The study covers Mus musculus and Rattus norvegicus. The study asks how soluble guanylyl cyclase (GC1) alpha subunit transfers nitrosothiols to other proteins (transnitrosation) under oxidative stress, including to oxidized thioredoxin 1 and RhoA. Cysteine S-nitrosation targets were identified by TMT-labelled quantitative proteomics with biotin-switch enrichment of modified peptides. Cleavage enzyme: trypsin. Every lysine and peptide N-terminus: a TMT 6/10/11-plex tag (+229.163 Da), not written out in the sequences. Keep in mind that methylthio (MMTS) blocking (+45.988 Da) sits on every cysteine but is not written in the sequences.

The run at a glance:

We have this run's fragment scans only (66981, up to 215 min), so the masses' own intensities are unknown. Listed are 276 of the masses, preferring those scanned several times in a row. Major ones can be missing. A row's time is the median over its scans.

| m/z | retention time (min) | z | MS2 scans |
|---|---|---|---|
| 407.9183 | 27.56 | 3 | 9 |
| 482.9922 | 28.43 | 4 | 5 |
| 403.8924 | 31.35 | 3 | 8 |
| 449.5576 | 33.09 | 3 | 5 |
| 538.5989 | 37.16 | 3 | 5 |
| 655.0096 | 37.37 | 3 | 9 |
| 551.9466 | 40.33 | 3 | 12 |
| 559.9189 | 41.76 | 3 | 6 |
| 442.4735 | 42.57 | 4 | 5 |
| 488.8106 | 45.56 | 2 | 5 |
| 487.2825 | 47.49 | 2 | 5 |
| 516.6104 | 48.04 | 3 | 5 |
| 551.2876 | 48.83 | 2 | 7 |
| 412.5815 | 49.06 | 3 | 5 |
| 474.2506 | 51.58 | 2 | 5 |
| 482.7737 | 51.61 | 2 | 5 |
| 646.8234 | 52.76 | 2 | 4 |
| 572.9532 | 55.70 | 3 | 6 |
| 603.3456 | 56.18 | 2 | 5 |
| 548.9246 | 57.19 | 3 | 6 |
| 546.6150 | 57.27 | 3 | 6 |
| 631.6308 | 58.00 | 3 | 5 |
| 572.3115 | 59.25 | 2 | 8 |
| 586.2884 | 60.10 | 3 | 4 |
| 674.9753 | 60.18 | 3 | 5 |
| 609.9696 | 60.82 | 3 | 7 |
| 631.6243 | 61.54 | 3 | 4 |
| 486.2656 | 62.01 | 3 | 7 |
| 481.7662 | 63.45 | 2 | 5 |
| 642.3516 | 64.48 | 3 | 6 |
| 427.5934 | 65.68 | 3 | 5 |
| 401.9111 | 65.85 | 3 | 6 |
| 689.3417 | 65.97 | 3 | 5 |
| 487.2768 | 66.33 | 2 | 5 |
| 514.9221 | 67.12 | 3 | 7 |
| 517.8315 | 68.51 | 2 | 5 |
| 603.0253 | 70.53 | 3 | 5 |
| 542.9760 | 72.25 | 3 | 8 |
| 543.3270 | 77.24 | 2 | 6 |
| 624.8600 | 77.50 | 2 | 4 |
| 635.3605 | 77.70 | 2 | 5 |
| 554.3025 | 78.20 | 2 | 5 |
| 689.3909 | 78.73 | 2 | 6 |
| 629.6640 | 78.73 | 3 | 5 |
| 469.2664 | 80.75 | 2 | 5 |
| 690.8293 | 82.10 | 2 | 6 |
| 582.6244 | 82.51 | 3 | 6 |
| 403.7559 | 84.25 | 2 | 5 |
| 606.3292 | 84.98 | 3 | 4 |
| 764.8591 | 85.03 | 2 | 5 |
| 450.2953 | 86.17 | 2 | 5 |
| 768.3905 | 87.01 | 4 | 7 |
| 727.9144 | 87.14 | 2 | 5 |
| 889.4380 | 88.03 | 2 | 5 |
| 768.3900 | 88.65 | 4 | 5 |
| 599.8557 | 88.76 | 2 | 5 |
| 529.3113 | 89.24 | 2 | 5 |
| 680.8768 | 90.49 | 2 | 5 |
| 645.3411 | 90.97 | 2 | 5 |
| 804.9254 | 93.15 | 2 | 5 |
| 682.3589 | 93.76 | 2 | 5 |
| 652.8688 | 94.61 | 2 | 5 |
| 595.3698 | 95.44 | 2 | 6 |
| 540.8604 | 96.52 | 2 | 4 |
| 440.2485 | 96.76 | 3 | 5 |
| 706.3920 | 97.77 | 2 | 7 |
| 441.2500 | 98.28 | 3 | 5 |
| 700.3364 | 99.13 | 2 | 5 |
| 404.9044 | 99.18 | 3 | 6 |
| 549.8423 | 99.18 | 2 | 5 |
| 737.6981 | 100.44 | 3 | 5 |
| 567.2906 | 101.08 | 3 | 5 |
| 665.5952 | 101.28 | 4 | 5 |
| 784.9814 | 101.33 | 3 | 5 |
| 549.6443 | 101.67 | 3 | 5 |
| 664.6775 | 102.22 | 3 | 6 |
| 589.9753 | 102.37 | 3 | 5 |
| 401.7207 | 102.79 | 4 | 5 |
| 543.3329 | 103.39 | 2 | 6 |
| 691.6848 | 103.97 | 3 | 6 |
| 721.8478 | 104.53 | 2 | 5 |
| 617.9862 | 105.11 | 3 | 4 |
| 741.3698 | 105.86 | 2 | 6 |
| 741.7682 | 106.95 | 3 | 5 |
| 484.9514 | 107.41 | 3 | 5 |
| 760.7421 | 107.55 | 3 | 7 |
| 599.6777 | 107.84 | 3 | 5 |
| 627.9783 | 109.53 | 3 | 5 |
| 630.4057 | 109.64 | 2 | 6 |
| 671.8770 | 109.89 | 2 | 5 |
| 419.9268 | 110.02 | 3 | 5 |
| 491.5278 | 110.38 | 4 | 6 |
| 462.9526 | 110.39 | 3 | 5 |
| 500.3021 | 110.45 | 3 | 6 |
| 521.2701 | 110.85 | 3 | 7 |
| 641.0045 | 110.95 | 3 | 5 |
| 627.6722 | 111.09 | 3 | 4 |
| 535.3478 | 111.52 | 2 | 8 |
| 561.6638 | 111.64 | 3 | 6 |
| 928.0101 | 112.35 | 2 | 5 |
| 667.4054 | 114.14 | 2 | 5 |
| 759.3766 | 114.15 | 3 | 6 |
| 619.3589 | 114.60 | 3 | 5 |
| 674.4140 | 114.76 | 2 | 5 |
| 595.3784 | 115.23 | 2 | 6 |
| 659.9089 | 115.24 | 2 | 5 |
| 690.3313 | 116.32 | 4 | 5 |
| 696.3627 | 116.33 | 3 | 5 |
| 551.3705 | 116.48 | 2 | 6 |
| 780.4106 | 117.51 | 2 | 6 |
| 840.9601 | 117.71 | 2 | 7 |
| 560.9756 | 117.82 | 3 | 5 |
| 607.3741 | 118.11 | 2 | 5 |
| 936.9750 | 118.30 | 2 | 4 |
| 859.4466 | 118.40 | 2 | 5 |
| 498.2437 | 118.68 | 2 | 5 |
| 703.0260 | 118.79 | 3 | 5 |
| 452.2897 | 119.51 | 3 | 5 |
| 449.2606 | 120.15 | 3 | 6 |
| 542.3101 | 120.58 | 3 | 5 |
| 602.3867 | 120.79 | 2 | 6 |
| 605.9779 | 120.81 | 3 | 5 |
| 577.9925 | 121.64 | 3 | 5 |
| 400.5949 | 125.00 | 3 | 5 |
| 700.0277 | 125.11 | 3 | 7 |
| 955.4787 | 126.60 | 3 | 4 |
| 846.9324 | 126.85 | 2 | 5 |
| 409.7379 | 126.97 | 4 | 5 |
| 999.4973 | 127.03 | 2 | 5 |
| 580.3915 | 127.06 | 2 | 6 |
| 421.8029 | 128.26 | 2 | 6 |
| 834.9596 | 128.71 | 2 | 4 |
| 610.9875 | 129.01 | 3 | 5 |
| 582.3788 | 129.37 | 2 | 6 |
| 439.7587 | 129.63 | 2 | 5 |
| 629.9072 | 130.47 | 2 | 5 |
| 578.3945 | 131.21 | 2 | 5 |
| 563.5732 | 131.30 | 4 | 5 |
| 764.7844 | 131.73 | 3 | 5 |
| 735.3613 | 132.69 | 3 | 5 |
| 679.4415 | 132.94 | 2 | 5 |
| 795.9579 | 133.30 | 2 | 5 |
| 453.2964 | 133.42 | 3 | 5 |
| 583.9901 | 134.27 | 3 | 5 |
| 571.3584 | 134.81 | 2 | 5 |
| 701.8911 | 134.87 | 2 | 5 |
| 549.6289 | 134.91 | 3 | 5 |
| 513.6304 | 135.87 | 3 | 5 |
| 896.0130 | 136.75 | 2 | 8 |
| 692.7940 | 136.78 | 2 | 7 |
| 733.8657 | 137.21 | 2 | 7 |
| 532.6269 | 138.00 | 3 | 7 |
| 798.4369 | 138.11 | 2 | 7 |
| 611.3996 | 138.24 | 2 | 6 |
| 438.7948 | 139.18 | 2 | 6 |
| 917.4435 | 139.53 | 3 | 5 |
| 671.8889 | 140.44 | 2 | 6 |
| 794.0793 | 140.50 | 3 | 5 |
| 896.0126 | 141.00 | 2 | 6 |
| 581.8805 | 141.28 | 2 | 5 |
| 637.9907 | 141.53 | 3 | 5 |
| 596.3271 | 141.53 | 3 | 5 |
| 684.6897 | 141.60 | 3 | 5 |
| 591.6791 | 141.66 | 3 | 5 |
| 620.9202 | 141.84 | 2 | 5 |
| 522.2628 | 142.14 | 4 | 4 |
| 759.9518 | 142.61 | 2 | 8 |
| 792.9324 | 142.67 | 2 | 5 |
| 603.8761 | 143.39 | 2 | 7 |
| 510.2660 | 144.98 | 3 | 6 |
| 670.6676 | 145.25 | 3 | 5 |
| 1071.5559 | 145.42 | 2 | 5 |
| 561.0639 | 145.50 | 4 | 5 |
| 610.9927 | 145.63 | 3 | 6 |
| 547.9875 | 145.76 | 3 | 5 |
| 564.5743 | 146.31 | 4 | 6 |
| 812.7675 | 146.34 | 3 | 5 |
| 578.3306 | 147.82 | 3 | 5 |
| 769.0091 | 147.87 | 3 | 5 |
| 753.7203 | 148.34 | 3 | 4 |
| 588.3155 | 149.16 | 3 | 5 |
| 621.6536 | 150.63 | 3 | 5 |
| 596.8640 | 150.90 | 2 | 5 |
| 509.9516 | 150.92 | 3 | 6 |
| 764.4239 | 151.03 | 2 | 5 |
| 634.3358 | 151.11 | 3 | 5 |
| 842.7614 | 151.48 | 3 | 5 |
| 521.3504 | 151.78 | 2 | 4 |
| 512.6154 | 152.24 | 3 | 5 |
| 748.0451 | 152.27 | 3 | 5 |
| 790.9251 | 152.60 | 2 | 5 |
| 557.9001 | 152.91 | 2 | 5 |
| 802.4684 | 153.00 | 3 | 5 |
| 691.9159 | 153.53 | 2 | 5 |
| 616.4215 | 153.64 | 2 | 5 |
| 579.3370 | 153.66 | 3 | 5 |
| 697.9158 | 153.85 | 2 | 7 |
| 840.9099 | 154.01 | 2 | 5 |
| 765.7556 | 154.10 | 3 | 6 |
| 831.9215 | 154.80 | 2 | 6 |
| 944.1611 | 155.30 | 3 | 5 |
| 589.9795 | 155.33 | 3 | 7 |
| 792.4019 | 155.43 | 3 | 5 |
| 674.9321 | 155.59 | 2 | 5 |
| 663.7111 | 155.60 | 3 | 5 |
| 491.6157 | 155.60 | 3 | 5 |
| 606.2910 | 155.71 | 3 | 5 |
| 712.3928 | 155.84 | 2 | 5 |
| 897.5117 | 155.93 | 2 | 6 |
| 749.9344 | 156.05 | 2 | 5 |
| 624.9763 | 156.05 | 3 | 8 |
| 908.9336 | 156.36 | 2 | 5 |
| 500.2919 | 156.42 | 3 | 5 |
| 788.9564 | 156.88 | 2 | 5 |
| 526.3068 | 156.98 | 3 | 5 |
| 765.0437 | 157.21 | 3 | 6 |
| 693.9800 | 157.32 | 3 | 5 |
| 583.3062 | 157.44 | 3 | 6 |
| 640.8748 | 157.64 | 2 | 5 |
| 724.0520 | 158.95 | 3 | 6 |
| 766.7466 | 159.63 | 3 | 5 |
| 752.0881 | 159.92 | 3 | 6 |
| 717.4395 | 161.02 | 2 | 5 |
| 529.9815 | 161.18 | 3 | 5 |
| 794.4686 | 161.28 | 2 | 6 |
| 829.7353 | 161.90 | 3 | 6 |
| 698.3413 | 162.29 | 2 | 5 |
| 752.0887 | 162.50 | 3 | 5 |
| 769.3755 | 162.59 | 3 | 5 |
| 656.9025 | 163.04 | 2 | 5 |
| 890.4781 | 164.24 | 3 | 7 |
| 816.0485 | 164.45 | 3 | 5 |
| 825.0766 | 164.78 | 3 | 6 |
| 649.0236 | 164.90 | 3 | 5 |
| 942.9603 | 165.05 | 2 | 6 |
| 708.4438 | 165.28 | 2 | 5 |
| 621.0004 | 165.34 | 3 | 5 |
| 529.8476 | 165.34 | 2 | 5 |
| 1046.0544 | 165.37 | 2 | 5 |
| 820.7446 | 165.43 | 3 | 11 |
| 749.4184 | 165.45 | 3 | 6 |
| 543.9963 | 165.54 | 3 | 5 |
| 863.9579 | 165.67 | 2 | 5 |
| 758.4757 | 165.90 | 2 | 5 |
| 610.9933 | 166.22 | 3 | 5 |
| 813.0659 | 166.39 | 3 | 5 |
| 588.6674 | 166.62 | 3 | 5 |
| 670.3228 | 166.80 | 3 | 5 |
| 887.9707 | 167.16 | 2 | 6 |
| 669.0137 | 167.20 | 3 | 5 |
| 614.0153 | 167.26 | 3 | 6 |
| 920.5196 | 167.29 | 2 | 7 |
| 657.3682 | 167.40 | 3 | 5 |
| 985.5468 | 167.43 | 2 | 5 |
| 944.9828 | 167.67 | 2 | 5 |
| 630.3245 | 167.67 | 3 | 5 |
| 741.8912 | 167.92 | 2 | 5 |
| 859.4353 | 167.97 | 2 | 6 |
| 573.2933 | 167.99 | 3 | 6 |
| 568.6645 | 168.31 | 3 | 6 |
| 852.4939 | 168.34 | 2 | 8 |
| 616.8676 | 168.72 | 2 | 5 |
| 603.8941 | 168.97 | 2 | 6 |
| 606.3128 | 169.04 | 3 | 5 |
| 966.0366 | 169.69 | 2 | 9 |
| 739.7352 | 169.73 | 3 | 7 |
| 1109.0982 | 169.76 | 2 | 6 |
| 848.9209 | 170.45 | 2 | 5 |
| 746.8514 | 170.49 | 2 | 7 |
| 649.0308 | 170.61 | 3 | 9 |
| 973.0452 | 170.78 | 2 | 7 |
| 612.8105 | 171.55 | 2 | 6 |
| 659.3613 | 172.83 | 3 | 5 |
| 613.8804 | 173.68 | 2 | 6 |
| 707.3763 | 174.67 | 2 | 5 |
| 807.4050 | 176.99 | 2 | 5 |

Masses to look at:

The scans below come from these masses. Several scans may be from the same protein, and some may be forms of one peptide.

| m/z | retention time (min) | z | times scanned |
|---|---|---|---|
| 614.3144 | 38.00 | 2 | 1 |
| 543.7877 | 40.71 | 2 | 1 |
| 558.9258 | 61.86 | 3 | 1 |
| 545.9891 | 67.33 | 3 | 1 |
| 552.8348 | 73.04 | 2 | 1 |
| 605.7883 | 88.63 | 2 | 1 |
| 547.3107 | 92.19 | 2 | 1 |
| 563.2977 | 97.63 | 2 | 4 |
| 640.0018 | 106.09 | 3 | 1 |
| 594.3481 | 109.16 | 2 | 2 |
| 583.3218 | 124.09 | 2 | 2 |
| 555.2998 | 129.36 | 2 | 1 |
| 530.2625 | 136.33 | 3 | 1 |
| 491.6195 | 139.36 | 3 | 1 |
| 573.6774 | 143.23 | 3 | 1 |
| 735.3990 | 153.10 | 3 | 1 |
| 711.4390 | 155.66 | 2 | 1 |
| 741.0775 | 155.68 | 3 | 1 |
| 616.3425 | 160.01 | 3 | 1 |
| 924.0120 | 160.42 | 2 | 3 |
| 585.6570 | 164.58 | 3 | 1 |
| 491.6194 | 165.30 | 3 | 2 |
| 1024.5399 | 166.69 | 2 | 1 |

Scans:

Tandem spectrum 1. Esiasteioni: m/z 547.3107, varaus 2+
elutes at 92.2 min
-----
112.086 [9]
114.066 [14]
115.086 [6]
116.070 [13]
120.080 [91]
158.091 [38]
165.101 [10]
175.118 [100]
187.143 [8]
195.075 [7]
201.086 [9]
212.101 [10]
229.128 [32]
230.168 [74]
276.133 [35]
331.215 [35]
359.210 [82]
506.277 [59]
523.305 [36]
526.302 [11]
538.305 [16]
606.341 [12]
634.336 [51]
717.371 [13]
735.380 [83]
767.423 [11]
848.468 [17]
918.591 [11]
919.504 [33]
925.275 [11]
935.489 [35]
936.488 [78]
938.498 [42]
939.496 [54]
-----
Ion assignments: [(175.118, "y1"), (359.210, "b1"), (506.277, "b2"), (634.336, "b3"), (735.380, "b4"), (848.468, "b5"), (919.504, "b6"), (158.091, "y1-NH3"), (229.128, "y2-NH3"), (717.371, "b4-H2O"), (331.215, "a1"), (606.341, "a3"), (538.305, "parent-H2O 2+"), (276.133, "int FQ"), (112.086, "Imm-R-NH3"), (120.080, "Imm-F"), (230.168, "tag ion")]
Hits:
  EFQTIAR (confidence 99%)
Protein: Medium-chain specific acyl-CoA dehydrogenase, mitochondrial (Acadm, P08503, Rattus norvegicus)

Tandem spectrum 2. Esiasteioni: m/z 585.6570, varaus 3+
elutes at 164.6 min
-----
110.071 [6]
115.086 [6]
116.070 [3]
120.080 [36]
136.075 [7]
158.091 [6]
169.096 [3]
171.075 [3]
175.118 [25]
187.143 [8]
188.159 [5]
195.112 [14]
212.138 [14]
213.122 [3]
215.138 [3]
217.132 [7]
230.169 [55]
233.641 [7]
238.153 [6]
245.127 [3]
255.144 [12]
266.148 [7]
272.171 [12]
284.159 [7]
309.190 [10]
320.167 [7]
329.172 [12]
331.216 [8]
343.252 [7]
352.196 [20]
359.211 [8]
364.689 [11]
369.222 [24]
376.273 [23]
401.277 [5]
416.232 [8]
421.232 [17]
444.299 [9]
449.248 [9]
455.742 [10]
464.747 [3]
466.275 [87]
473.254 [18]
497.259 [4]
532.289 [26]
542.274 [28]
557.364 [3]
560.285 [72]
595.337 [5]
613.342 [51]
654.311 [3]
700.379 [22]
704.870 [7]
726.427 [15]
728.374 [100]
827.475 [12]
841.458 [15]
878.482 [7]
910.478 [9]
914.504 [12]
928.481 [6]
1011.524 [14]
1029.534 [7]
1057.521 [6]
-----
Ion assignments: [(175.118, "y1"), (272.171, "y2"), (369.222, "y3"), (466.275, "y4"), (233.641, "y4 2+"), (613.342, "y5"), (726.427, "y6"), (827.475, "y7"), (914.504, "y8"), (359.211, "b1"), (416.232, "b2"), (473.254, "b3"), (560.285, "b4"), (728.374, "b6"), (841.458, "b7"), (928.481, "b8"), (1029.534, "b9"), (158.091, "y1-NH3"), (255.144, "y2-NH3"), (352.196, "y3-NH3"), (449.248, "y4-NH3"), (542.274, "b4-H2O"), (910.478, "b8-H2O"), (1011.524, "b9-H2O"), (331.216, "a1"), (532.289, "a4"), (700.379, "a6"), (169.096, "int PA"), (187.143, "int TL-CO"), (195.112, "int PP"), (215.138, "int TL"), (217.132, "int FP-CO"), (245.127, "int FP"), (120.080, "Imm-F"), (230.169, "tag ion")]
Hits:
  EGGSPALSTLFPPPR (confidence 99%)
Protein: Solute carrier family 12 member 9 (Slc12a9, Q66HR0, Rattus norvegicus)

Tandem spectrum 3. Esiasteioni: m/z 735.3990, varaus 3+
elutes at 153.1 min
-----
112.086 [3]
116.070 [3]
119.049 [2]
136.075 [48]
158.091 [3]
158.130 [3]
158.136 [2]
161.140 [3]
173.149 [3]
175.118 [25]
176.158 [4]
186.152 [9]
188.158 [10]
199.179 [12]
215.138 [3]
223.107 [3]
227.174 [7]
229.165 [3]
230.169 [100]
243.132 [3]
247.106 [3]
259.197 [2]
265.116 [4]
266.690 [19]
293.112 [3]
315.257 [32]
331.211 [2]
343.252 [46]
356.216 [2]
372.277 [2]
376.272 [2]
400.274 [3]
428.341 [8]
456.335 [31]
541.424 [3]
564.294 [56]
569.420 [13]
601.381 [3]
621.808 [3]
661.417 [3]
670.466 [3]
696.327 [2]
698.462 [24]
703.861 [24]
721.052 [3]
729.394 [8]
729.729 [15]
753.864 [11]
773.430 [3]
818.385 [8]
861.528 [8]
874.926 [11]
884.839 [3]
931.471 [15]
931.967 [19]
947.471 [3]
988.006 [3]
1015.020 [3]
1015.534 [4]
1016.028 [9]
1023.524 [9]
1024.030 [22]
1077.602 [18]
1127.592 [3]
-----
Ion assignments: [(175.118, "y1"), (266.690, "y2 2+"), (661.417, "y3"), (331.211, "y3 2+"), (1127.592, "y7"), (564.294, "y7 2+"), (621.808, "y8 2+"), (753.864, "y10 2+"), (818.385, "y11 2+"), (874.926, "y12 2+"), (931.471, "y13 2+"), (343.252, "b1"), (456.335, "b2"), (569.420, "b3"), (698.462, "b4"), (861.528, "b5"), (1077.602, "b7"), (1015.534, "b13 2+"), (158.091, "y1-NH3"), (773.430, "y4-NH3"), (1023.524, "y6-NH3"), (315.257, "a1"), (428.341, "a2"), (541.424, "a3"), (670.466, "a4"), (729.394, "parent-H2O 3+"), (199.179, "int LL-CO"), (215.138, "int LE-CO"), (227.174, "int LL"), (243.132, "int LE"), (247.106, "int YT-H2O"), (265.116, "int YT"), (293.112, "int EY"), (356.216, "int LLE"), (112.086, "Imm-R-NH3"), (136.075, "Imm-Y"), (230.169, "tag ion"), (729.729, "parent-H2O 3+ M+1"), (931.967, "y13 2+ M+1"), (1016.028, "b13 2+ M+1")]
Hits:
  LLLEYTDSSYEEKR (confidence 99%)
Protein: Glutathione S-transferase Mu 1 (Gstm1, P04905, Rattus norvegicus) (or a close relative)

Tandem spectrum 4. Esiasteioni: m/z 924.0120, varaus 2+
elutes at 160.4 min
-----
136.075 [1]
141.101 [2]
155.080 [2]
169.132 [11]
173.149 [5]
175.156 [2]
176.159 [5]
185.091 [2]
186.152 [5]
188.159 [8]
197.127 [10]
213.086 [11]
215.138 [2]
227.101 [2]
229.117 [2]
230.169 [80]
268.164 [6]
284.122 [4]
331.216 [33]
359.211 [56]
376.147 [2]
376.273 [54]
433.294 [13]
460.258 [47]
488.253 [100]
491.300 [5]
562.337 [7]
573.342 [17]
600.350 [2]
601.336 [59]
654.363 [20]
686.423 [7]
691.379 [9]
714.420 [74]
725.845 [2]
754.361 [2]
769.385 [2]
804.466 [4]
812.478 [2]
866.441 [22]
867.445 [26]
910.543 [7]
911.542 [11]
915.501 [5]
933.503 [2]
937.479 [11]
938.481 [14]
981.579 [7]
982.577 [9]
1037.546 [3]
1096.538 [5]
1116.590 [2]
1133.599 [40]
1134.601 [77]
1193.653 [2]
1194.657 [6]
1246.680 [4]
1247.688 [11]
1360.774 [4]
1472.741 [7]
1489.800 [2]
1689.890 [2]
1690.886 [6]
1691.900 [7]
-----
Ion assignments: [(376.273, "y1"), (491.300, "y2"), (654.363, "y3"), (769.385, "y4"), (866.441, "y5"), (937.479, "y6"), (1133.599, "y8"), (1246.680, "y9"), (359.211, "b1"), (488.253, "b2"), (601.336, "b3"), (714.420, "b4"), (910.543, "b6"), (981.579, "b7"), (1193.653, "b9"), (331.216, "a1"), (460.258, "a2"), (573.342, "a3"), (686.423, "a4"), (915.501, "parent-NH3 2+"), (169.132, "int PV-CO"), (185.091, "int PD-CO"), (197.127, "int PV"), (213.086, "int PD"), (268.164, "int PVA"), (284.122, "int APD"), (376.147, "int PDY"), (136.075, "Imm-Y"), (230.169, "tag ion")]
Hits:
  EEIIPVAPDYDK (confidence 99%)
Protein: Medium-chain specific acyl-CoA dehydrogenase, mitochondrial (Acadm, P08503, Rattus norvegicus)

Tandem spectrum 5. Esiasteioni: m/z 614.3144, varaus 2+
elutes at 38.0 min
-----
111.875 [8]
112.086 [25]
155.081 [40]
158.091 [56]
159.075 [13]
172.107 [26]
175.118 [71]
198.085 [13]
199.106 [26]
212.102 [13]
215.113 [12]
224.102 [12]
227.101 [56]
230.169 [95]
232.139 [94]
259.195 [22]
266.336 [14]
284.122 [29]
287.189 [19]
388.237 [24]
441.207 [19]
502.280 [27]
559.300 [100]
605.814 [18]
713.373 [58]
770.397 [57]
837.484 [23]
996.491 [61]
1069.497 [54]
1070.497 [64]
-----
Ion assignments: [(175.118, "y1"), (232.139, "y2"), (287.189, "b1"), (388.237, "b2"), (502.280, "b4"), (559.300, "b5"), (713.373, "b7"), (770.397, "b8"), (996.491, "b10"), (158.091, "y1-NH3"), (215.113, "y2-NH3"), (441.207, "y4-NH3"), (259.195, "a1"), (155.081, "int GP"), (159.075, "int TG"), (199.106, "int PE-CO"), (212.102, "int GGP"), (227.101, "int PE"), (284.122, "int GPE"), (112.086, "Imm-R-NH3"), (230.169, "tag ion")]
Hits:
  GTGGGPGGPEGR (confidence 99%)
Protein: Solute carrier family 12 member 9 (Slc12a9, Q66HR0, Rattus norvegicus)

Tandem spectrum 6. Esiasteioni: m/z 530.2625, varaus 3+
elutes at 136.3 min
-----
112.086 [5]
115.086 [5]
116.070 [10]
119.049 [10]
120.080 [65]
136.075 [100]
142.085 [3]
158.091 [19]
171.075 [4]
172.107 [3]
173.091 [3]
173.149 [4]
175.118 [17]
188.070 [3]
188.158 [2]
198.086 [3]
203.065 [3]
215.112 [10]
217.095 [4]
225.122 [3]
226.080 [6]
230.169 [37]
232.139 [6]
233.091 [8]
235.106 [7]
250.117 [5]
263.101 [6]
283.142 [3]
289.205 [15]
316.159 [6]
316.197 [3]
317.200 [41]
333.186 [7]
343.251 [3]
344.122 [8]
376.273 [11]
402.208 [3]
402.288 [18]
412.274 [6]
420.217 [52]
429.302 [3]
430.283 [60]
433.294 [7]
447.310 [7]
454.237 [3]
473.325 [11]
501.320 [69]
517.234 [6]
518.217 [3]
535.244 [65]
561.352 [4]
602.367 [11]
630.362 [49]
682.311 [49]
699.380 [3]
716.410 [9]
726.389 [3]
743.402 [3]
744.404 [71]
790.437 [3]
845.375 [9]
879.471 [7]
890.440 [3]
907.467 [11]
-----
Ion assignments: [(175.118, "y1"), (232.139, "y2"), (333.186, "y3"), (420.217, "y4"), (535.244, "y5"), (682.311, "y6"), (845.375, "y7"), (317.200, "b1"), (430.283, "b2"), (501.320, "b3"), (630.362, "b4"), (744.404, "b5"), (907.467, "b6"), (158.091, "y1-NH3"), (215.112, "y2-NH3"), (316.159, "y3-NH3"), (402.208, "y4-H2O"), (517.234, "y5-H2O"), (518.217, "y5-NH3"), (412.274, "b2-H2O"), (726.389, "b5-H2O"), (890.440, "b6-NH3"), (289.205, "a1"), (402.288, "a2"), (473.325, "a3"), (602.367, "a4"), (716.410, "a5"), (879.471, "a6"), (203.065, "int DS"), (235.106, "int FD-CO"), (263.101, "int FD"), (112.086, "Imm-R-NH3"), (120.080, "Imm-F"), (136.075, "Imm-Y"), (230.169, "tag ion")]
Hits:
  SLAENYFDSTGR (confidence 99%)
Protein: Glutathione S-transferase LANCL1 (Lancl1, Q9QX69, Rattus norvegicus)

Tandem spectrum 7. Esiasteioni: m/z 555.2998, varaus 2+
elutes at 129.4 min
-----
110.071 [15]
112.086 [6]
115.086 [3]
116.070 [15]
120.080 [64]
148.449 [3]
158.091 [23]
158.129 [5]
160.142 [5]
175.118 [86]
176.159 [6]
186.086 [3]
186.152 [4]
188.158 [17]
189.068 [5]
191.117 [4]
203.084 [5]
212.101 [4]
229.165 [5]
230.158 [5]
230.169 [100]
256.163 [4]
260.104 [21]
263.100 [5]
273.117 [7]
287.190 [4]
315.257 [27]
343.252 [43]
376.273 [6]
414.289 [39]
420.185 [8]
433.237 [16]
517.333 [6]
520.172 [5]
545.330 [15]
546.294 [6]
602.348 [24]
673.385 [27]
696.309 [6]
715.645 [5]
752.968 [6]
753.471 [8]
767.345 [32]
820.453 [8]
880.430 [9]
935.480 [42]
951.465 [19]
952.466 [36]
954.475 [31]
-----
Ion assignments: [(175.118, "y1"), (696.309, "y6"), (767.345, "y7"), (343.252, "b1"), (414.289, "b2"), (545.330, "b3"), (602.348, "b4"), (673.385, "b5"), (820.453, "b6"), (935.480, "b7"), (158.091, "y1-NH3"), (273.117, "y2-NH3"), (420.185, "y3-NH3"), (315.257, "a1"), (517.333, "a3"), (546.294, "parent-H2O 2+"), (189.068, "int MG"), (203.084, "int AM"), (260.104, "int AMG"), (263.100, "int FD"), (112.086, "Imm-R-NH3"), (120.080, "Imm-F"), (230.169, "tag ion")]
Hits:
  IAMGAFDR (confidence 99%)
Protein: Medium-chain specific acyl-CoA dehydrogenase, mitochondrial (Acadm, P08503, Rattus norvegicus)

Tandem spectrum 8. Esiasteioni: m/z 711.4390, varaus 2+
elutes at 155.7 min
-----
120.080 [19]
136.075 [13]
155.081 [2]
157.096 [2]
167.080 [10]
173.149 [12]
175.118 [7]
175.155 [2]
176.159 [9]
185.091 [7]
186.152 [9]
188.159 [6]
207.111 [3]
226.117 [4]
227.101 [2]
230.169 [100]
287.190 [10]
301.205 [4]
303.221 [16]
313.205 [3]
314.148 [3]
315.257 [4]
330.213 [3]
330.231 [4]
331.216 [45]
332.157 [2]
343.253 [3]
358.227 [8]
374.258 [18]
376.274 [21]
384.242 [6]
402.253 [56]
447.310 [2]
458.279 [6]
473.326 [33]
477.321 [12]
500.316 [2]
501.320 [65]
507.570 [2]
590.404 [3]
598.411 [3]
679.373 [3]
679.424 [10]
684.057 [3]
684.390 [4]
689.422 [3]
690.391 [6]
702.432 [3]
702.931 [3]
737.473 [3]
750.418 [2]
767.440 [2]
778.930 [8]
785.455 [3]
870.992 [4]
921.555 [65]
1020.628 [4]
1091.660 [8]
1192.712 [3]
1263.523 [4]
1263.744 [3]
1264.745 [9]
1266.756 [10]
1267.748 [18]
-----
Ion assignments: [(376.274, "y1"), (477.321, "y2"), (590.404, "y3"), (737.473, "y4"), (921.555, "y6"), (1020.628, "y7"), (1091.660, "y8"), (331.216, "b1"), (402.253, "b2"), (501.320, "b3"), (384.242, "b2-H2O"), (303.221, "a1"), (374.258, "a2"), (473.326, "a3"), (702.432, "parent-H2O 2+"), (702.931, "parent-NH3 2+"), (157.096, "int PS-CO"), (167.080, "int PS-H2O"), (185.091, "int PS"), (314.148, "int PSF-H2O"), (332.157, "int PSF"), (120.080, "Imm-F"), (230.169, "tag ion")]
Hits:
  TAVPSFLTK (confidence 99%)
Protein: UAP56-interacting factor (Fyttd1, Q7TQ84, Rattus norvegicus)

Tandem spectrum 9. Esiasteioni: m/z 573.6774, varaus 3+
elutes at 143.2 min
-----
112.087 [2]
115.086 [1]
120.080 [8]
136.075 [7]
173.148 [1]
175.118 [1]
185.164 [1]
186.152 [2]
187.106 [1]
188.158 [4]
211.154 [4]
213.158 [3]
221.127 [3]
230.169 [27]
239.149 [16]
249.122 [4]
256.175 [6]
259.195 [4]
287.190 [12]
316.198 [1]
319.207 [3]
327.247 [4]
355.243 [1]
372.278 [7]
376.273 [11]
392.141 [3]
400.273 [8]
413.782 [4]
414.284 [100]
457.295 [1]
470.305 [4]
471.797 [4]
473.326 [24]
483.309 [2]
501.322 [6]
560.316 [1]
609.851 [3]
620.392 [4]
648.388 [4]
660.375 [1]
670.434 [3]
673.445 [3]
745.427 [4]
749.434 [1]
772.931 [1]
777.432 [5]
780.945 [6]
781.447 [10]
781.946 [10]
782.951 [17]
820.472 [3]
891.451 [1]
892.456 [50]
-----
Ion assignments: [(376.273, "y1"), (473.326, "y2"), (414.284, "y5 2+"), (471.797, "y6 2+"), (609.851, "y8 2+"), (660.375, "y9 2+"), (287.190, "b1"), (400.273, "b2"), (501.322, "b3"), (648.388, "b4"), (777.432, "b5"), (892.456, "b6"), (483.309, "b3-H2O"), (259.195, "a1"), (372.278, "a2"), (620.392, "a4"), (749.434, "a5"), (221.127, "int TF-CO"), (249.122, "int TF"), (256.175, "int VR"), (355.243, "int VRV"), (392.141, "int FED"), (112.087, "Imm-R-NH3"), (120.080, "Imm-F"), (230.169, "tag ion")]
Hits:
  GITFEDVRVPK (confidence 99%)
Protein: Medium-chain specific acyl-CoA dehydrogenase, mitochondrial (Acadm, P08503, Rattus norvegicus)

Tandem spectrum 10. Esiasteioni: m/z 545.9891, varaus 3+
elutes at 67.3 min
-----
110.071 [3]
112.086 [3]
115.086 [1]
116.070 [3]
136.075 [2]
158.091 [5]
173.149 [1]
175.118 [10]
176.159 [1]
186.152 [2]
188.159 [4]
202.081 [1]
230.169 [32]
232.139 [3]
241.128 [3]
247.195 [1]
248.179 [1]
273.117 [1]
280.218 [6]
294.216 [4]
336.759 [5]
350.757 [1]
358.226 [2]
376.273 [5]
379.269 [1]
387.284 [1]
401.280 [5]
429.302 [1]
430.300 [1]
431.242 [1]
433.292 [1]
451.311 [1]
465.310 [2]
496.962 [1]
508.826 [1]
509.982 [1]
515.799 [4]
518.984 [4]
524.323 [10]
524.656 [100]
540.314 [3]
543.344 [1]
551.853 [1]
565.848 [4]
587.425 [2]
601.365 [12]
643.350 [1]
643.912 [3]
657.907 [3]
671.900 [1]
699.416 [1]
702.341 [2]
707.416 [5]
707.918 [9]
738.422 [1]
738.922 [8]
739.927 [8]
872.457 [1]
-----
Ion assignments: [(175.118, "y1"), (587.425, "b1"), (294.216, "b1 2+"), (350.757, "b2 2+"), (401.280, "b3 2+"), (465.310, "b4 2+"), (508.826, "b5 2+"), (565.848, "b6 2+"), (601.365, "b7 2+"), (657.907, "b8 2+"), (158.091, "y1-NH3"), (643.350, "y6-CH4SO"), (872.457, "y8-CH4SO"), (524.656, "parent-CH4SO 3+"), (540.314, "parent-NH3 3+"), (112.086, "Imm-R-NH3"), (230.169, "tag ion")]
Hits:
  KITQSNAIM(+15.99)R (confidence 99%)
Protein: Glutathione S-transferase Mu 1 (Gstm1, P04905, Rattus norvegicus)

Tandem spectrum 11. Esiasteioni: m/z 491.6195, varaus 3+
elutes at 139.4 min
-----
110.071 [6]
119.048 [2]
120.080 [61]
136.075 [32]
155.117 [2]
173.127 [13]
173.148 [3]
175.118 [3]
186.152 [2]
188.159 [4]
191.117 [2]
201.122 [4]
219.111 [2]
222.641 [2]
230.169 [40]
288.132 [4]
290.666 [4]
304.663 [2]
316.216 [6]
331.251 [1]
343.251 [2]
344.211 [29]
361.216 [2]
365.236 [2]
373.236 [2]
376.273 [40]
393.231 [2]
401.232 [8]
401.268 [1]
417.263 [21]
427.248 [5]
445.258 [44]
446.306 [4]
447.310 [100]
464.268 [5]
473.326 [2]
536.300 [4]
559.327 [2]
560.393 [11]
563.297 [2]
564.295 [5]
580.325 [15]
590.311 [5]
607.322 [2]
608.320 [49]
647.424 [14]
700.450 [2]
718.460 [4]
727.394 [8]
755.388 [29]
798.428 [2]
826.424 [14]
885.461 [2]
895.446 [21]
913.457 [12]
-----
Ion assignments: [(376.273, "y1"), (447.310, "y2"), (560.393, "y3"), (647.424, "y4"), (718.460, "y5"), (344.211, "b1"), (445.258, "b2"), (608.320, "b3"), (755.388, "b4"), (826.424, "b5"), (913.457, "b6"), (700.450, "y5-H2O"), (427.248, "b2-H2O"), (590.311, "b3-H2O"), (895.446, "b6-H2O"), (316.216, "a1"), (417.263, "a2"), (580.325, "a3"), (727.394, "a4"), (798.428, "a5"), (885.461, "a6"), (173.127, "int SI-CO"), (191.117, "int FA-CO"), (201.122, "int SI"), (219.111, "int FA"), (120.080, "Imm-F"), (136.075, "Imm-Y"), (230.169, "tag ion")]
Hits:
  NTYFASIAK (confidence 99%)
Protein: Medium-chain specific acyl-CoA dehydrogenase, mitochondrial (Acadm, P08503, Rattus norvegicus)

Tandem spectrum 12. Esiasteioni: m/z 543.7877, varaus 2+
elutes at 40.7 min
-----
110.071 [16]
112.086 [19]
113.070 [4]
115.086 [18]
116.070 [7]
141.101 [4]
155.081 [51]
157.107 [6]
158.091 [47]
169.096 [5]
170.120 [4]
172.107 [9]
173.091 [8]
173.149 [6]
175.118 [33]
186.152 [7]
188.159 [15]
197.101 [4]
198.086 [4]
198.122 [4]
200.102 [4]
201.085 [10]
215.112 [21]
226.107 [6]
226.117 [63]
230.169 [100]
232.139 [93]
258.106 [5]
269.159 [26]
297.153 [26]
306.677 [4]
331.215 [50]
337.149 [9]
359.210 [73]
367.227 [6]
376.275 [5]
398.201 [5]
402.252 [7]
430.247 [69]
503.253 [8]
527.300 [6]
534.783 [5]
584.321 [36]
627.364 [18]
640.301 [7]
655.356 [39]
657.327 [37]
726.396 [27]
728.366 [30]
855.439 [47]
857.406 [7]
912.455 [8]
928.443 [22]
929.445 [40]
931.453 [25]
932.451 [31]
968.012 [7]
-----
Ion assignments: [(175.118, "y1"), (232.139, "y2"), (503.253, "y5"), (657.327, "y7"), (728.366, "y8"), (359.210, "b1"), (430.247, "b2"), (527.300, "b3"), (584.321, "b4"), (655.356, "b5"), (726.396, "b6"), (855.439, "b7"), (912.455, "b8"), (157.107, "y1-H2O"), (158.091, "y1-NH3"), (215.112, "y2-NH3"), (640.301, "y7-NH3"), (331.215, "a1"), (402.252, "a2"), (627.364, "a5"), (534.783, "parent-H2O 2+"), (141.101, "int AP-CO"), (155.081, "int PG"), (169.096, "int AP"), (173.091, "int AE-CO"), (200.102, "int GAA"), (201.085, "int AE"), (226.117, "int APG"), (258.106, "int AEG"), (297.153, "int APGA"), (112.086, "Imm-R-NH3"), (230.169, "tag ion")]
Hits:
  EAPGAAEGR (confidence 99%)
Protein: Solute carrier family 12 member 9 (Slc12a9, Q66HR0, Rattus norvegicus)

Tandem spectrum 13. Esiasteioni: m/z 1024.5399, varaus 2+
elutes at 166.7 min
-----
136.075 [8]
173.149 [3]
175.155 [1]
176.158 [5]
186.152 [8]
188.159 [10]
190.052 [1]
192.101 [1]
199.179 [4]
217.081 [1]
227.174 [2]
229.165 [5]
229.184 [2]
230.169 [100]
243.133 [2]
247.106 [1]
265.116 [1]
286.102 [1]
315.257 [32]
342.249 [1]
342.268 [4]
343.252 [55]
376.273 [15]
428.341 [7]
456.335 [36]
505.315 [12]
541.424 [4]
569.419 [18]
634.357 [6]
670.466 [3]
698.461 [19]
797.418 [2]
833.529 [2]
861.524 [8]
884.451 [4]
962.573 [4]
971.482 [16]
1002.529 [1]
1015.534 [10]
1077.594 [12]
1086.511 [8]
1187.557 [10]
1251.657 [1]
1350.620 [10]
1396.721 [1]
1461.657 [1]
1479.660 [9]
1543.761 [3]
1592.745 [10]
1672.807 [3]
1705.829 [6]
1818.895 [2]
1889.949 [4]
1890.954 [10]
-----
Relative to scan 3, this peptide measures about 156.11 Da lighter. Recurring here: that scan's b1, b2, b3, b4, b5 and b7. Moved by the same mass: that scan's y3 to 505.315 (y2 here), y7 to 971.482 (y6 here).
Ion assignments: [(376.273, "y1"), (505.315, "y2"), (634.357, "y3"), (797.418, "y4"), (884.451, "y5"), (971.482, "y6"), (1086.511, "y7"), (1187.557, "y8"), (1350.620, "y9"), (1479.660, "y10"), (1592.745, "y11"), (1705.829, "y12"), (343.252, "b1"), (456.335, "b2"), (569.419, "b3"), (698.461, "b4"), (861.524, "b5"), (962.573, "b6"), (1077.594, "b7"), (1251.657, "b9"), (1543.761, "b11"), (1672.807, "b12"), (1461.657, "y10-H2O"), (1396.721, "b10-H2O"), (315.257, "a1"), (428.341, "a2"), (541.424, "a3"), (670.466, "a4"), (833.529, "a5"), (1015.534, "parent-H2O 2+"), (199.179, "int LL-CO"), (217.081, "int TD"), (227.174, "int LL"), (243.133, "int LE"), (247.106, "int YT-H2O"), (265.116, "int YT"), (136.075, "Imm-Y"), (230.169, "tag ion")]
Hits:
  LLLEYTDSSYEEK (confidence 99%)
Protein: Glutathione S-transferase Mu 1 (Gstm1, P04905, Rattus norvegicus) (or a close relative)

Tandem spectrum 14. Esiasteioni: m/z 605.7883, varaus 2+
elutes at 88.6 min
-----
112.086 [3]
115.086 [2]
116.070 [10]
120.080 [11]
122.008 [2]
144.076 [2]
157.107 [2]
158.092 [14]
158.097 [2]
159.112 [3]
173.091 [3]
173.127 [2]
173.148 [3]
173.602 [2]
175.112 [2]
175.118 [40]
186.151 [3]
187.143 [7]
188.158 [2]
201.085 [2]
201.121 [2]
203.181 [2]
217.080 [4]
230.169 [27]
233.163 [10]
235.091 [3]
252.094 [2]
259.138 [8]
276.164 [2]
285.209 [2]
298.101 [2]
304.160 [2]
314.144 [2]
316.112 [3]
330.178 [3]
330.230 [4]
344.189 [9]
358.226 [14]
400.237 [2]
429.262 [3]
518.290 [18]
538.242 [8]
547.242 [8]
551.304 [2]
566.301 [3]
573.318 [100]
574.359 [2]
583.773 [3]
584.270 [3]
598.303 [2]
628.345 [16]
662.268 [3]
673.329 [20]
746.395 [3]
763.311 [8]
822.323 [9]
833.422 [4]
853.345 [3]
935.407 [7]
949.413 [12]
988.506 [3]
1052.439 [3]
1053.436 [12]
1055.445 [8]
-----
Ion assignments: [(175.118, "y1"), (276.164, "y2"), (538.242, "y4"), (853.345, "y7"), (358.226, "b1"), (429.262, "b2"), (673.329, "b4"), (822.323, "b5"), (935.407, "b6"), (157.107, "y1-H2O"), (158.092, "y1-NH3"), (259.138, "y2-NH3"), (330.230, "a1"), (298.101, "int AED-H2O"), (316.112, "int AED"), (112.086, "Imm-R-NH3"), (230.169, "tag ion")]
Hits:
  QAEDCITR (confidence 99%)
Protein: Glutathione S-transferase LANCL1 (Lancl1, Q9QX69, Rattus norvegicus)

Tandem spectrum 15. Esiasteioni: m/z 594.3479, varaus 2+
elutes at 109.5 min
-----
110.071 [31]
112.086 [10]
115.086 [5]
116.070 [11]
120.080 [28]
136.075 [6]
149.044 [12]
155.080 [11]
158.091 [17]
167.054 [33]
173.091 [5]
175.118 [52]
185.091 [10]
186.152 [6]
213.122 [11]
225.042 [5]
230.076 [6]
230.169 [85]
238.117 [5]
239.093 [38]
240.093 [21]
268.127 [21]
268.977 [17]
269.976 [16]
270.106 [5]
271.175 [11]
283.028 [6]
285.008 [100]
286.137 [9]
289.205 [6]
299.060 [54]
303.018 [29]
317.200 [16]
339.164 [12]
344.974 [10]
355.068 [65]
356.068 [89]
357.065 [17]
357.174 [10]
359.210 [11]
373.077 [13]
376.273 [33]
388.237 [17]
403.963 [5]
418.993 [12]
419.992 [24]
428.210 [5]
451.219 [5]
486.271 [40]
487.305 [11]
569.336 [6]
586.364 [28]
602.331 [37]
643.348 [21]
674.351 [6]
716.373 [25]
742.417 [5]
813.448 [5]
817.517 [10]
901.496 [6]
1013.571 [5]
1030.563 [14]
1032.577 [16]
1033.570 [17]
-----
Ion assignments: [(175.118, "y1"), (586.364, "y5"), (317.200, "b1"), (388.237, "b2"), (487.305, "b3"), (602.331, "b4"), (716.373, "b5"), (1013.571, "b8"), (158.091, "y1-NH3"), (271.175, "y2-NH3"), (569.336, "y5-NH3"), (289.205, "a1"), (112.086, "Imm-R-NH3"), (230.169, "tag ion")]
Hits:
  SAVDNLALR (confidence 99%)
Protein: Olfactomedin-like protein 1 (Olfml1, Q66H86, Rattus norvegicus)

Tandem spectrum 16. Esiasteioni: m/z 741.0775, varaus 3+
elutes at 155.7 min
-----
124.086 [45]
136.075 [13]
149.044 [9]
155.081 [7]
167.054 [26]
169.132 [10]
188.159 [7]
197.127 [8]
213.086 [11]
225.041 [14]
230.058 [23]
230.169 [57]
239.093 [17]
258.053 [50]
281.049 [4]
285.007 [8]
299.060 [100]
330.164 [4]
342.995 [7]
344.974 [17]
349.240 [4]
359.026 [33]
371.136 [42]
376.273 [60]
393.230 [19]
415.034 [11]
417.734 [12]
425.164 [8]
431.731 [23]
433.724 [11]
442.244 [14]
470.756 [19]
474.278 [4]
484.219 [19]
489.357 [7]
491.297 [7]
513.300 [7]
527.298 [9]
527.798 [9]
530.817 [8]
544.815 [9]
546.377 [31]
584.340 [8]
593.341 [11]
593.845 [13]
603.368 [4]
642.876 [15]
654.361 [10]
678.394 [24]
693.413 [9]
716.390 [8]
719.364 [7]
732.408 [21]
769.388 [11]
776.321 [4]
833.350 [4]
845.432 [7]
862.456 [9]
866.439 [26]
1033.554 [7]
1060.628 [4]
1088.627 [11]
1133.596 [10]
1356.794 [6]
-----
Against scan 4, this peptide measures about 374.20 Da heavier. Recurring here: that scan's y1, y2, y3, y4, y5 and y8. Moved by the same mass: scan 4's b2 to 862.456 (b5 here), b4 to 1088.627 (b7 here).
Ion assignments: [(376.273, "y1"), (491.297, "y2"), (654.361, "y3"), (769.388, "y4"), (866.439, "y5"), (433.724, "y5 2+"), (1133.596, "y8"), (862.456, "b5"), (431.731, "b5 2+"), (1088.627, "b7"), (544.815, "b7 2+"), (593.341, "b8 2+"), (642.876, "b9 2+"), (678.394, "b10 2+"), (474.278, "y2-NH3"), (716.390, "b4-NH3"), (845.432, "b5-NH3"), (584.340, "b8-H2O 2+"), (349.240, "a1"), (1060.628, "a7"), (136.075, "Imm-Y"), (230.169, "tag ion"), (593.845, "b8 2+ M+1")]
Hits:
  FAREEIIPVAPDYDK (confidence 99%)
Protein: Medium-chain specific acyl-CoA dehydrogenase, mitochondrial (Acadm, P08503, Rattus norvegicus)

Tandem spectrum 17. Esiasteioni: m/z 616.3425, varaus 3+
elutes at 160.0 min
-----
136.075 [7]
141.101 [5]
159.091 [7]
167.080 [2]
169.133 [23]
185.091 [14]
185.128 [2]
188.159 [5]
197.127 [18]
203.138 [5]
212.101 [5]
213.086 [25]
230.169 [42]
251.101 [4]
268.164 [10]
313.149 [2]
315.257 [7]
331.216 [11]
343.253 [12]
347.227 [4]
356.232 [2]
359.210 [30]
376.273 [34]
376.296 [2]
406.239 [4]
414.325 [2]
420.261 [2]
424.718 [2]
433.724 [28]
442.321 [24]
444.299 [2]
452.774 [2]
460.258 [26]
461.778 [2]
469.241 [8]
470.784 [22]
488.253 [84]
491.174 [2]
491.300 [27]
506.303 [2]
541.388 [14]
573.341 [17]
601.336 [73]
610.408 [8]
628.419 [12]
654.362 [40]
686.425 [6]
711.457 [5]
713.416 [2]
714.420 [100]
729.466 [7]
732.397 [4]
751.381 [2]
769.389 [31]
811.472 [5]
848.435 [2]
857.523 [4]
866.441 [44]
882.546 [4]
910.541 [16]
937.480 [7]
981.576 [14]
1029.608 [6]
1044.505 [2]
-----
The same neutral mass as scan 4, at another charge and at about the same time. Shared peaks include scan 4's b6, b7, y1, y2, y3, y4, y5 and y6.
Ion assignments: [(376.273, "y1"), (491.300, "y2"), (654.362, "y3"), (769.389, "y4"), (866.441, "y5"), (433.724, "y5 2+"), (937.480, "y6"), (469.241, "y6 2+"), (359.210, "b1"), (488.253, "b2"), (601.336, "b3"), (714.420, "b4"), (811.472, "b5"), (910.541, "b6"), (981.576, "b7"), (751.381, "y4-H2O"), (848.435, "y5-H2O"), (424.718, "y5-H2O 2+"), (331.216, "a1"), (460.258, "a2"), (573.341, "a3"), (686.425, "a4"), (882.546, "a6"), (169.133, "int PV-CO"), (185.091, "int PD-CO"), (197.127, "int PV"), (213.086, "int PD"), (268.164, "int PVA"), (491.174, "int PDYD"), (136.075, "Imm-Y"), (230.169, "tag ion")]
Hits:
  EEIIPVAPDYDK (confidence 99%)
Protein: Medium-chain specific acyl-CoA dehydrogenase, mitochondrial (Acadm, P08503, Rattus norvegicus)

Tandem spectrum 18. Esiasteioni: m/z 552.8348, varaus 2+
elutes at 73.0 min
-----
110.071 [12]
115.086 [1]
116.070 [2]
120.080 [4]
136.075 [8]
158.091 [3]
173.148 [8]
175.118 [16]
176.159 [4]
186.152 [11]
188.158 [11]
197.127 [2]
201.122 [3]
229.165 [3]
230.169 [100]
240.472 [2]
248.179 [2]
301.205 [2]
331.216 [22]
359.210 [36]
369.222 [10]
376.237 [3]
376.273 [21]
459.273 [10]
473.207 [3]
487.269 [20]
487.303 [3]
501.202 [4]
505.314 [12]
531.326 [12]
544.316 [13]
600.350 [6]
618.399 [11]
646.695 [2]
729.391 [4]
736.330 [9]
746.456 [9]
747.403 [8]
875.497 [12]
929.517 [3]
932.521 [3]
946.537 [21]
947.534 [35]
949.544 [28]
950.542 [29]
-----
Ion assignments: nothing assigned
Hits: none found

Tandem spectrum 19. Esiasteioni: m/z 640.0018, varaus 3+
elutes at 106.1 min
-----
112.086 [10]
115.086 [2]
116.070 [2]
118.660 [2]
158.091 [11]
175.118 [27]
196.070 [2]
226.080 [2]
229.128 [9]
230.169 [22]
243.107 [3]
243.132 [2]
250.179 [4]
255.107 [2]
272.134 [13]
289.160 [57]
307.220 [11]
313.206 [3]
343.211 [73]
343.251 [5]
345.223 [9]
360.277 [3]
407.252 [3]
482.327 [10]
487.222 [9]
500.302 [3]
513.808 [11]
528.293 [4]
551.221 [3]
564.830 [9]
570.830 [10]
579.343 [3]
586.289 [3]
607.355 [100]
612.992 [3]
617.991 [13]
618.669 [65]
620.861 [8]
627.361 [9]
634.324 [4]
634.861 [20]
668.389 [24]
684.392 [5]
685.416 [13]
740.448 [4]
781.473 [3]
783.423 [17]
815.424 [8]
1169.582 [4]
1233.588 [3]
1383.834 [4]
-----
Ion assignments: [(175.118, "y1"), (289.160, "y2"), (551.221, "y4"), (1233.588, "y10"), (343.251, "b1"), (250.179, "b2 2+"), (685.416, "b4"), (343.211, "b4 2+"), (513.808, "b7 2+"), (570.830, "b8 2+"), (634.861, "b9 2+"), (684.392, "b10 2+"), (815.424, "b12 2+"), (158.091, "y1-NH3"), (272.134, "y2-NH3"), (487.222, "y4-CH4SO"), (586.289, "y5-CH4SO"), (1169.582, "y10-CH4SO"), (482.327, "b2-NH3"), (668.389, "b4-NH3"), (781.473, "b5-NH3"), (618.669, "parent-CH4SO 3+"), (634.324, "parent-NH3 3+"), (243.107, "int NQ"), (112.086, "Imm-R-NH3"), (230.169, "tag ion")]
Hits:
  IRADIVENQVM(+15.99)DNR (confidence 99%)
Protein: Glutathione S-transferase Mu 1 (Gstm1, P04905, Rattus norvegicus)

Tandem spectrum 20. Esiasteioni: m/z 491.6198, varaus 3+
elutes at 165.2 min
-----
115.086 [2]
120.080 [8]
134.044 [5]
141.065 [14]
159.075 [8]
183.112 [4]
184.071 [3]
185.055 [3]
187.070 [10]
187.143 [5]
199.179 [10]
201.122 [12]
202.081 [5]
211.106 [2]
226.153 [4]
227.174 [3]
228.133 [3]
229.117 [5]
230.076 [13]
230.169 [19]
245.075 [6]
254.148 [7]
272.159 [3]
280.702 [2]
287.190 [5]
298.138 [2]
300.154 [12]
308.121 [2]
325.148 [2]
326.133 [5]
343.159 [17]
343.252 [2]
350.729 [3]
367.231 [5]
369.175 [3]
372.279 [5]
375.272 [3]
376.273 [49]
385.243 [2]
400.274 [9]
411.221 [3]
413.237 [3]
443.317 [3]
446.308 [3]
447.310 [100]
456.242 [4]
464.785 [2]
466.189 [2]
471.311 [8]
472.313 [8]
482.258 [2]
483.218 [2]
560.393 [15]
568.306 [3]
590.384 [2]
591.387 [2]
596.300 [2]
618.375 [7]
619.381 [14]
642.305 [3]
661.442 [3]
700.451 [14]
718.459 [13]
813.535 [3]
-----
Same precursor as scan 11, but 26 min later. The peaks in common include that scan's y1, y2, y3 and y5.
Ion assignments: [(376.273, "y1"), (447.310, "y2"), (560.393, "y3"), (280.702, "y3 2+"), (718.459, "y5"), (700.451, "y5-H2O"), (350.729, "y5-H2O 2+"), (141.065, "int AS-H2O"), (159.075, "int AS"), (183.112, "int SI-H2O"), (201.122, "int SI"), (254.148, "int ASI-H2O"), (272.159, "int ASI"), (483.218, "int TYFA"), (120.080, "Imm-F"), (230.169, "tag ion")]
Hits:
  NTYFASIAK (confidence 85%)
Protein: Medium-chain specific acyl-CoA dehydrogenase, mitochondrial (Acadm, P08503, Rattus norvegicus)

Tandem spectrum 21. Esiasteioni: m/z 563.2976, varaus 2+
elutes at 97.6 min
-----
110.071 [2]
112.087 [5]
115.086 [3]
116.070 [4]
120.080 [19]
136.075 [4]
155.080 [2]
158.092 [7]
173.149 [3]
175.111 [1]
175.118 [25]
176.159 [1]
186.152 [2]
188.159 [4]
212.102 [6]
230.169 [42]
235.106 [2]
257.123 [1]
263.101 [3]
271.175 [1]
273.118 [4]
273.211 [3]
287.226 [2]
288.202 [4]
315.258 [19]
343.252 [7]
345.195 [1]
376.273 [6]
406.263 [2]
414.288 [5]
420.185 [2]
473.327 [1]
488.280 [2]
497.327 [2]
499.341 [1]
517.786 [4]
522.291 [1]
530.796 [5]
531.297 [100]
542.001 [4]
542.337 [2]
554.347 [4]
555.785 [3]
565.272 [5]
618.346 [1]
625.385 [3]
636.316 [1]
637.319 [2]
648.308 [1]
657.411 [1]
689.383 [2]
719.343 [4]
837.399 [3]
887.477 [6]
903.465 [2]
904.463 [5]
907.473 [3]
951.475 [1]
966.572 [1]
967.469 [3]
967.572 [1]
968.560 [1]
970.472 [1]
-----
Relative to scan 7, the neutral mass is about 16.00 Da heavier. Recurring here: that scan's b1, b2 and y1. Shifted by that mass: that scan's b4 to 618.346, b5 to 689.383, b7 to 951.475.
Ion assignments: [(175.118, "y1"), (565.272, "y5"), (343.252, "b1"), (414.288, "b2"), (618.346, "b4"), (689.383, "b5"), (951.475, "b7"), (158.092, "y1-NH3"), (273.118, "y2-NH3"), (420.185, "y3-NH3"), (648.308, "y6-CH4SO"), (719.343, "y7-CH4SO"), (497.327, "b3-CH4SO"), (554.347, "b4-CH4SO"), (625.385, "b5-CH4SO"), (887.477, "b7-CH4SO"), (315.258, "a1"), (531.297, "parent-CH4SO 2+"), (112.087, "Imm-R-NH3"), (120.080, "Imm-F"), (230.169, "tag ion")]
Hits:
  IAM(+15.99)GAFDR (confidence 99%)
Protein: Medium-chain specific acyl-CoA dehydrogenase, mitochondrial (Acadm, P08503, Rattus norvegicus)

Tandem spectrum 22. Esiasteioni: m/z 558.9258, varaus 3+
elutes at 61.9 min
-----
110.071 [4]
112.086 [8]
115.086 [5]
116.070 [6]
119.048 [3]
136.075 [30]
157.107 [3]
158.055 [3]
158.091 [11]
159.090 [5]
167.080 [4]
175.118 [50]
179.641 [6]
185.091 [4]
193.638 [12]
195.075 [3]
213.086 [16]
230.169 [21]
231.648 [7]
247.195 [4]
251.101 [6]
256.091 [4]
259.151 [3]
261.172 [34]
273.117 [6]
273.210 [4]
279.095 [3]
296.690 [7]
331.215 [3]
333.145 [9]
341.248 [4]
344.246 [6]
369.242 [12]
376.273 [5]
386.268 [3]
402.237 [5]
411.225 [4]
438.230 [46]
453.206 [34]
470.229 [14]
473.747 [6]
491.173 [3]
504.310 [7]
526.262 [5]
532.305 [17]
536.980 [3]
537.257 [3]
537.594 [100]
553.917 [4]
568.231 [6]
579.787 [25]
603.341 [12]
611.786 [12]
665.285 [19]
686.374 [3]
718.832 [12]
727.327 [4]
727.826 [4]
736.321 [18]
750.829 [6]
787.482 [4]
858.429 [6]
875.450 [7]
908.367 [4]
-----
Ion assignments: [(175.118, "y1"), (453.206, "y3"), (568.231, "y4"), (665.285, "y5"), (333.145, "y5 2+"), (736.321, "y6"), (908.367, "y8"), (386.268, "b1"), (193.638, "b1 2+"), (470.229, "b6 2+"), (611.786, "b9 2+"), (750.829, "b11 2+"), (157.107, "y1-H2O"), (158.091, "y1-NH3"), (273.117, "y2-NH3"), (532.305, "b2-NH3"), (603.341, "b3-NH3"), (875.450, "b6-CH4SO"), (537.594, "parent-CH4SO 3+"), (491.173, "int PDYD"), (112.086, "Imm-R-NH3"), (136.075, "Imm-Y"), (230.169, "tag ion")]
Hits:
  RYAM(+15.99)GDAPDYDR (confidence 99%)
Protein: Glutathione S-transferase Mu 1 (Gstm1, P04905, Rattus norvegicus) (or a close relative)

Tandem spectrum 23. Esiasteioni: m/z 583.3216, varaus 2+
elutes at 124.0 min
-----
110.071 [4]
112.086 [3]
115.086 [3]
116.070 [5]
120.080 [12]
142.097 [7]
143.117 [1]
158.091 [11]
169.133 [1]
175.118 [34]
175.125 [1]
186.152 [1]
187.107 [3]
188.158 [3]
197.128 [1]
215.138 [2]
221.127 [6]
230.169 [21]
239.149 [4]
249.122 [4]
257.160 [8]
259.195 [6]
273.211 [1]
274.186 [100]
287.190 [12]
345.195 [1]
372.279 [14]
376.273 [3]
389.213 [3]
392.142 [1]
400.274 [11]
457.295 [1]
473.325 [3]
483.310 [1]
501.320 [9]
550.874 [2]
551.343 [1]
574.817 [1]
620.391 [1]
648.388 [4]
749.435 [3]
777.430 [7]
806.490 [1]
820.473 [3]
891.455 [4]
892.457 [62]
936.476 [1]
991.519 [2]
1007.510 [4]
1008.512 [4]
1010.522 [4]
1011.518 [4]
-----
Against scan 9, the neutral mass is about 553.38 Da lighter. Shared peaks include scan 9's b1, b2, b3, b4, b5 and b6.
Ion assignments: [(175.118, "y1"), (274.186, "y2"), (389.213, "y3"), (287.190, "b1"), (400.274, "b2"), (501.320, "b3"), (648.388, "b4"), (777.430, "b5"), (892.457, "b6"), (991.519, "b7"), (158.091, "y1-NH3"), (257.160, "y2-NH3"), (483.310, "b3-H2O"), (259.195, "a1"), (372.279, "a2"), (473.325, "a3"), (620.391, "a4"), (749.435, "a5"), (197.128, "int IT-H2O"), (215.138, "int IT"), (221.127, "int TF-CO"), (249.122, "int TF"), (392.142, "int FED"), (112.086, "Imm-R-NH3"), (120.080, "Imm-F"), (230.169, "tag ion")]
Hits:
  GITFEDVR (confidence 99%)
Protein: Medium-chain specific acyl-CoA dehydrogenase, mitochondrial (Acadm, P08503, Rattus norvegicus)

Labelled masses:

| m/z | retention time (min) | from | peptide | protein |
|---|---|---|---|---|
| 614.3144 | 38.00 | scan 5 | GTGGGPGGPEGR | Slc12a9 |
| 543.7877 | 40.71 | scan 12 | EAPGAAEGR | Slc12a9 |
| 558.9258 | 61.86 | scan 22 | RYAM(+15.99)GDAPDYDR | Gstm1 (or a close relative) |
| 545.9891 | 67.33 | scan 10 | KITQSNAIM(+15.99)R | Gstm1 |
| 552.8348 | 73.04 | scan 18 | no label | - |
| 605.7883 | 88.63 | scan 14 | QAEDCITR | Lancl1 |
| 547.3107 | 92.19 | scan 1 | EFQTIAR | Acadm |
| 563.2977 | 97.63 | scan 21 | IAM(+15.99)GAFDR | Acadm |
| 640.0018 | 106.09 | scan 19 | IRADIVENQVM(+15.99)DNR | Gstm1 |
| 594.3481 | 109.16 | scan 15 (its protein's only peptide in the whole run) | SAVDNLALR | Olfml1 (rests on one peptide) |
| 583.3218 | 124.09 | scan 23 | GITFEDVR | Acadm |
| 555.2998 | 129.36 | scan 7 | IAMGAFDR | Acadm |
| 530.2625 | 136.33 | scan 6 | SLAENYFDSTGR | Lancl1 |
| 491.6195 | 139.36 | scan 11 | NTYFASIAK | Acadm |
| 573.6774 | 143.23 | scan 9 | GITFEDVRVPK | Acadm |
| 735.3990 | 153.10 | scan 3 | LLLEYTDSSYEEKR | Gstm1 (or a close relative) |
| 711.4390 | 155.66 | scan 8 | TAVPSFLTK | Fyttd1 |
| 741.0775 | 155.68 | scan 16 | FAREEIIPVAPDYDK | Acadm |
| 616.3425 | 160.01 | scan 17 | EEIIPVAPDYDK | Acadm |
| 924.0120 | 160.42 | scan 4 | EEIIPVAPDYDK | Acadm |
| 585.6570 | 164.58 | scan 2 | EGGSPALSTLFPPPR | Slc12a9 |
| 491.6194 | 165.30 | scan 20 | NTYFASIAK | Acadm |
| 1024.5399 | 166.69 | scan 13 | LLLEYTDSSYEEK | Gstm1 (or a close relative) |

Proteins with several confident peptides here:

- Scans 1, 4, 7, 9, 11, 16, 17, 20, 21 and 23: 7 peptides of Medium-chain specific acyl-CoA dehydrogenase, mitochondrial (Acadm, P08503, Rattus norvegicus). These scans cover residues 47-53, 55-69, 249-259, 272-279 and 350-358 of its 421 residues.
- Scans 2, 5 and 12: 3 peptides of Solute carrier family 12 member 9 (Slc12a9, Q66HR0, Rattus norvegicus). These scans cover residues 656-670, 776-784 and 847-858 of its 914 residues.
- Scans 3, 10, 13, 19 and 22: 5 peptides of Glutathione S-transferase Mu 1 (Gstm1, P04905, Rattus norvegicus). These scans cover residues 19-43, 69-78 and 95-108 of its 218 residues. 3 of the peptides could also come from a close relative.
- Scans 6 and 14: 2 peptides of Glutathione S-transferase LANCL1 (Lancl1, Q9QX69, Rattus norvegicus). These scans cover residues 16-27 and 129-136 of its 399 residues.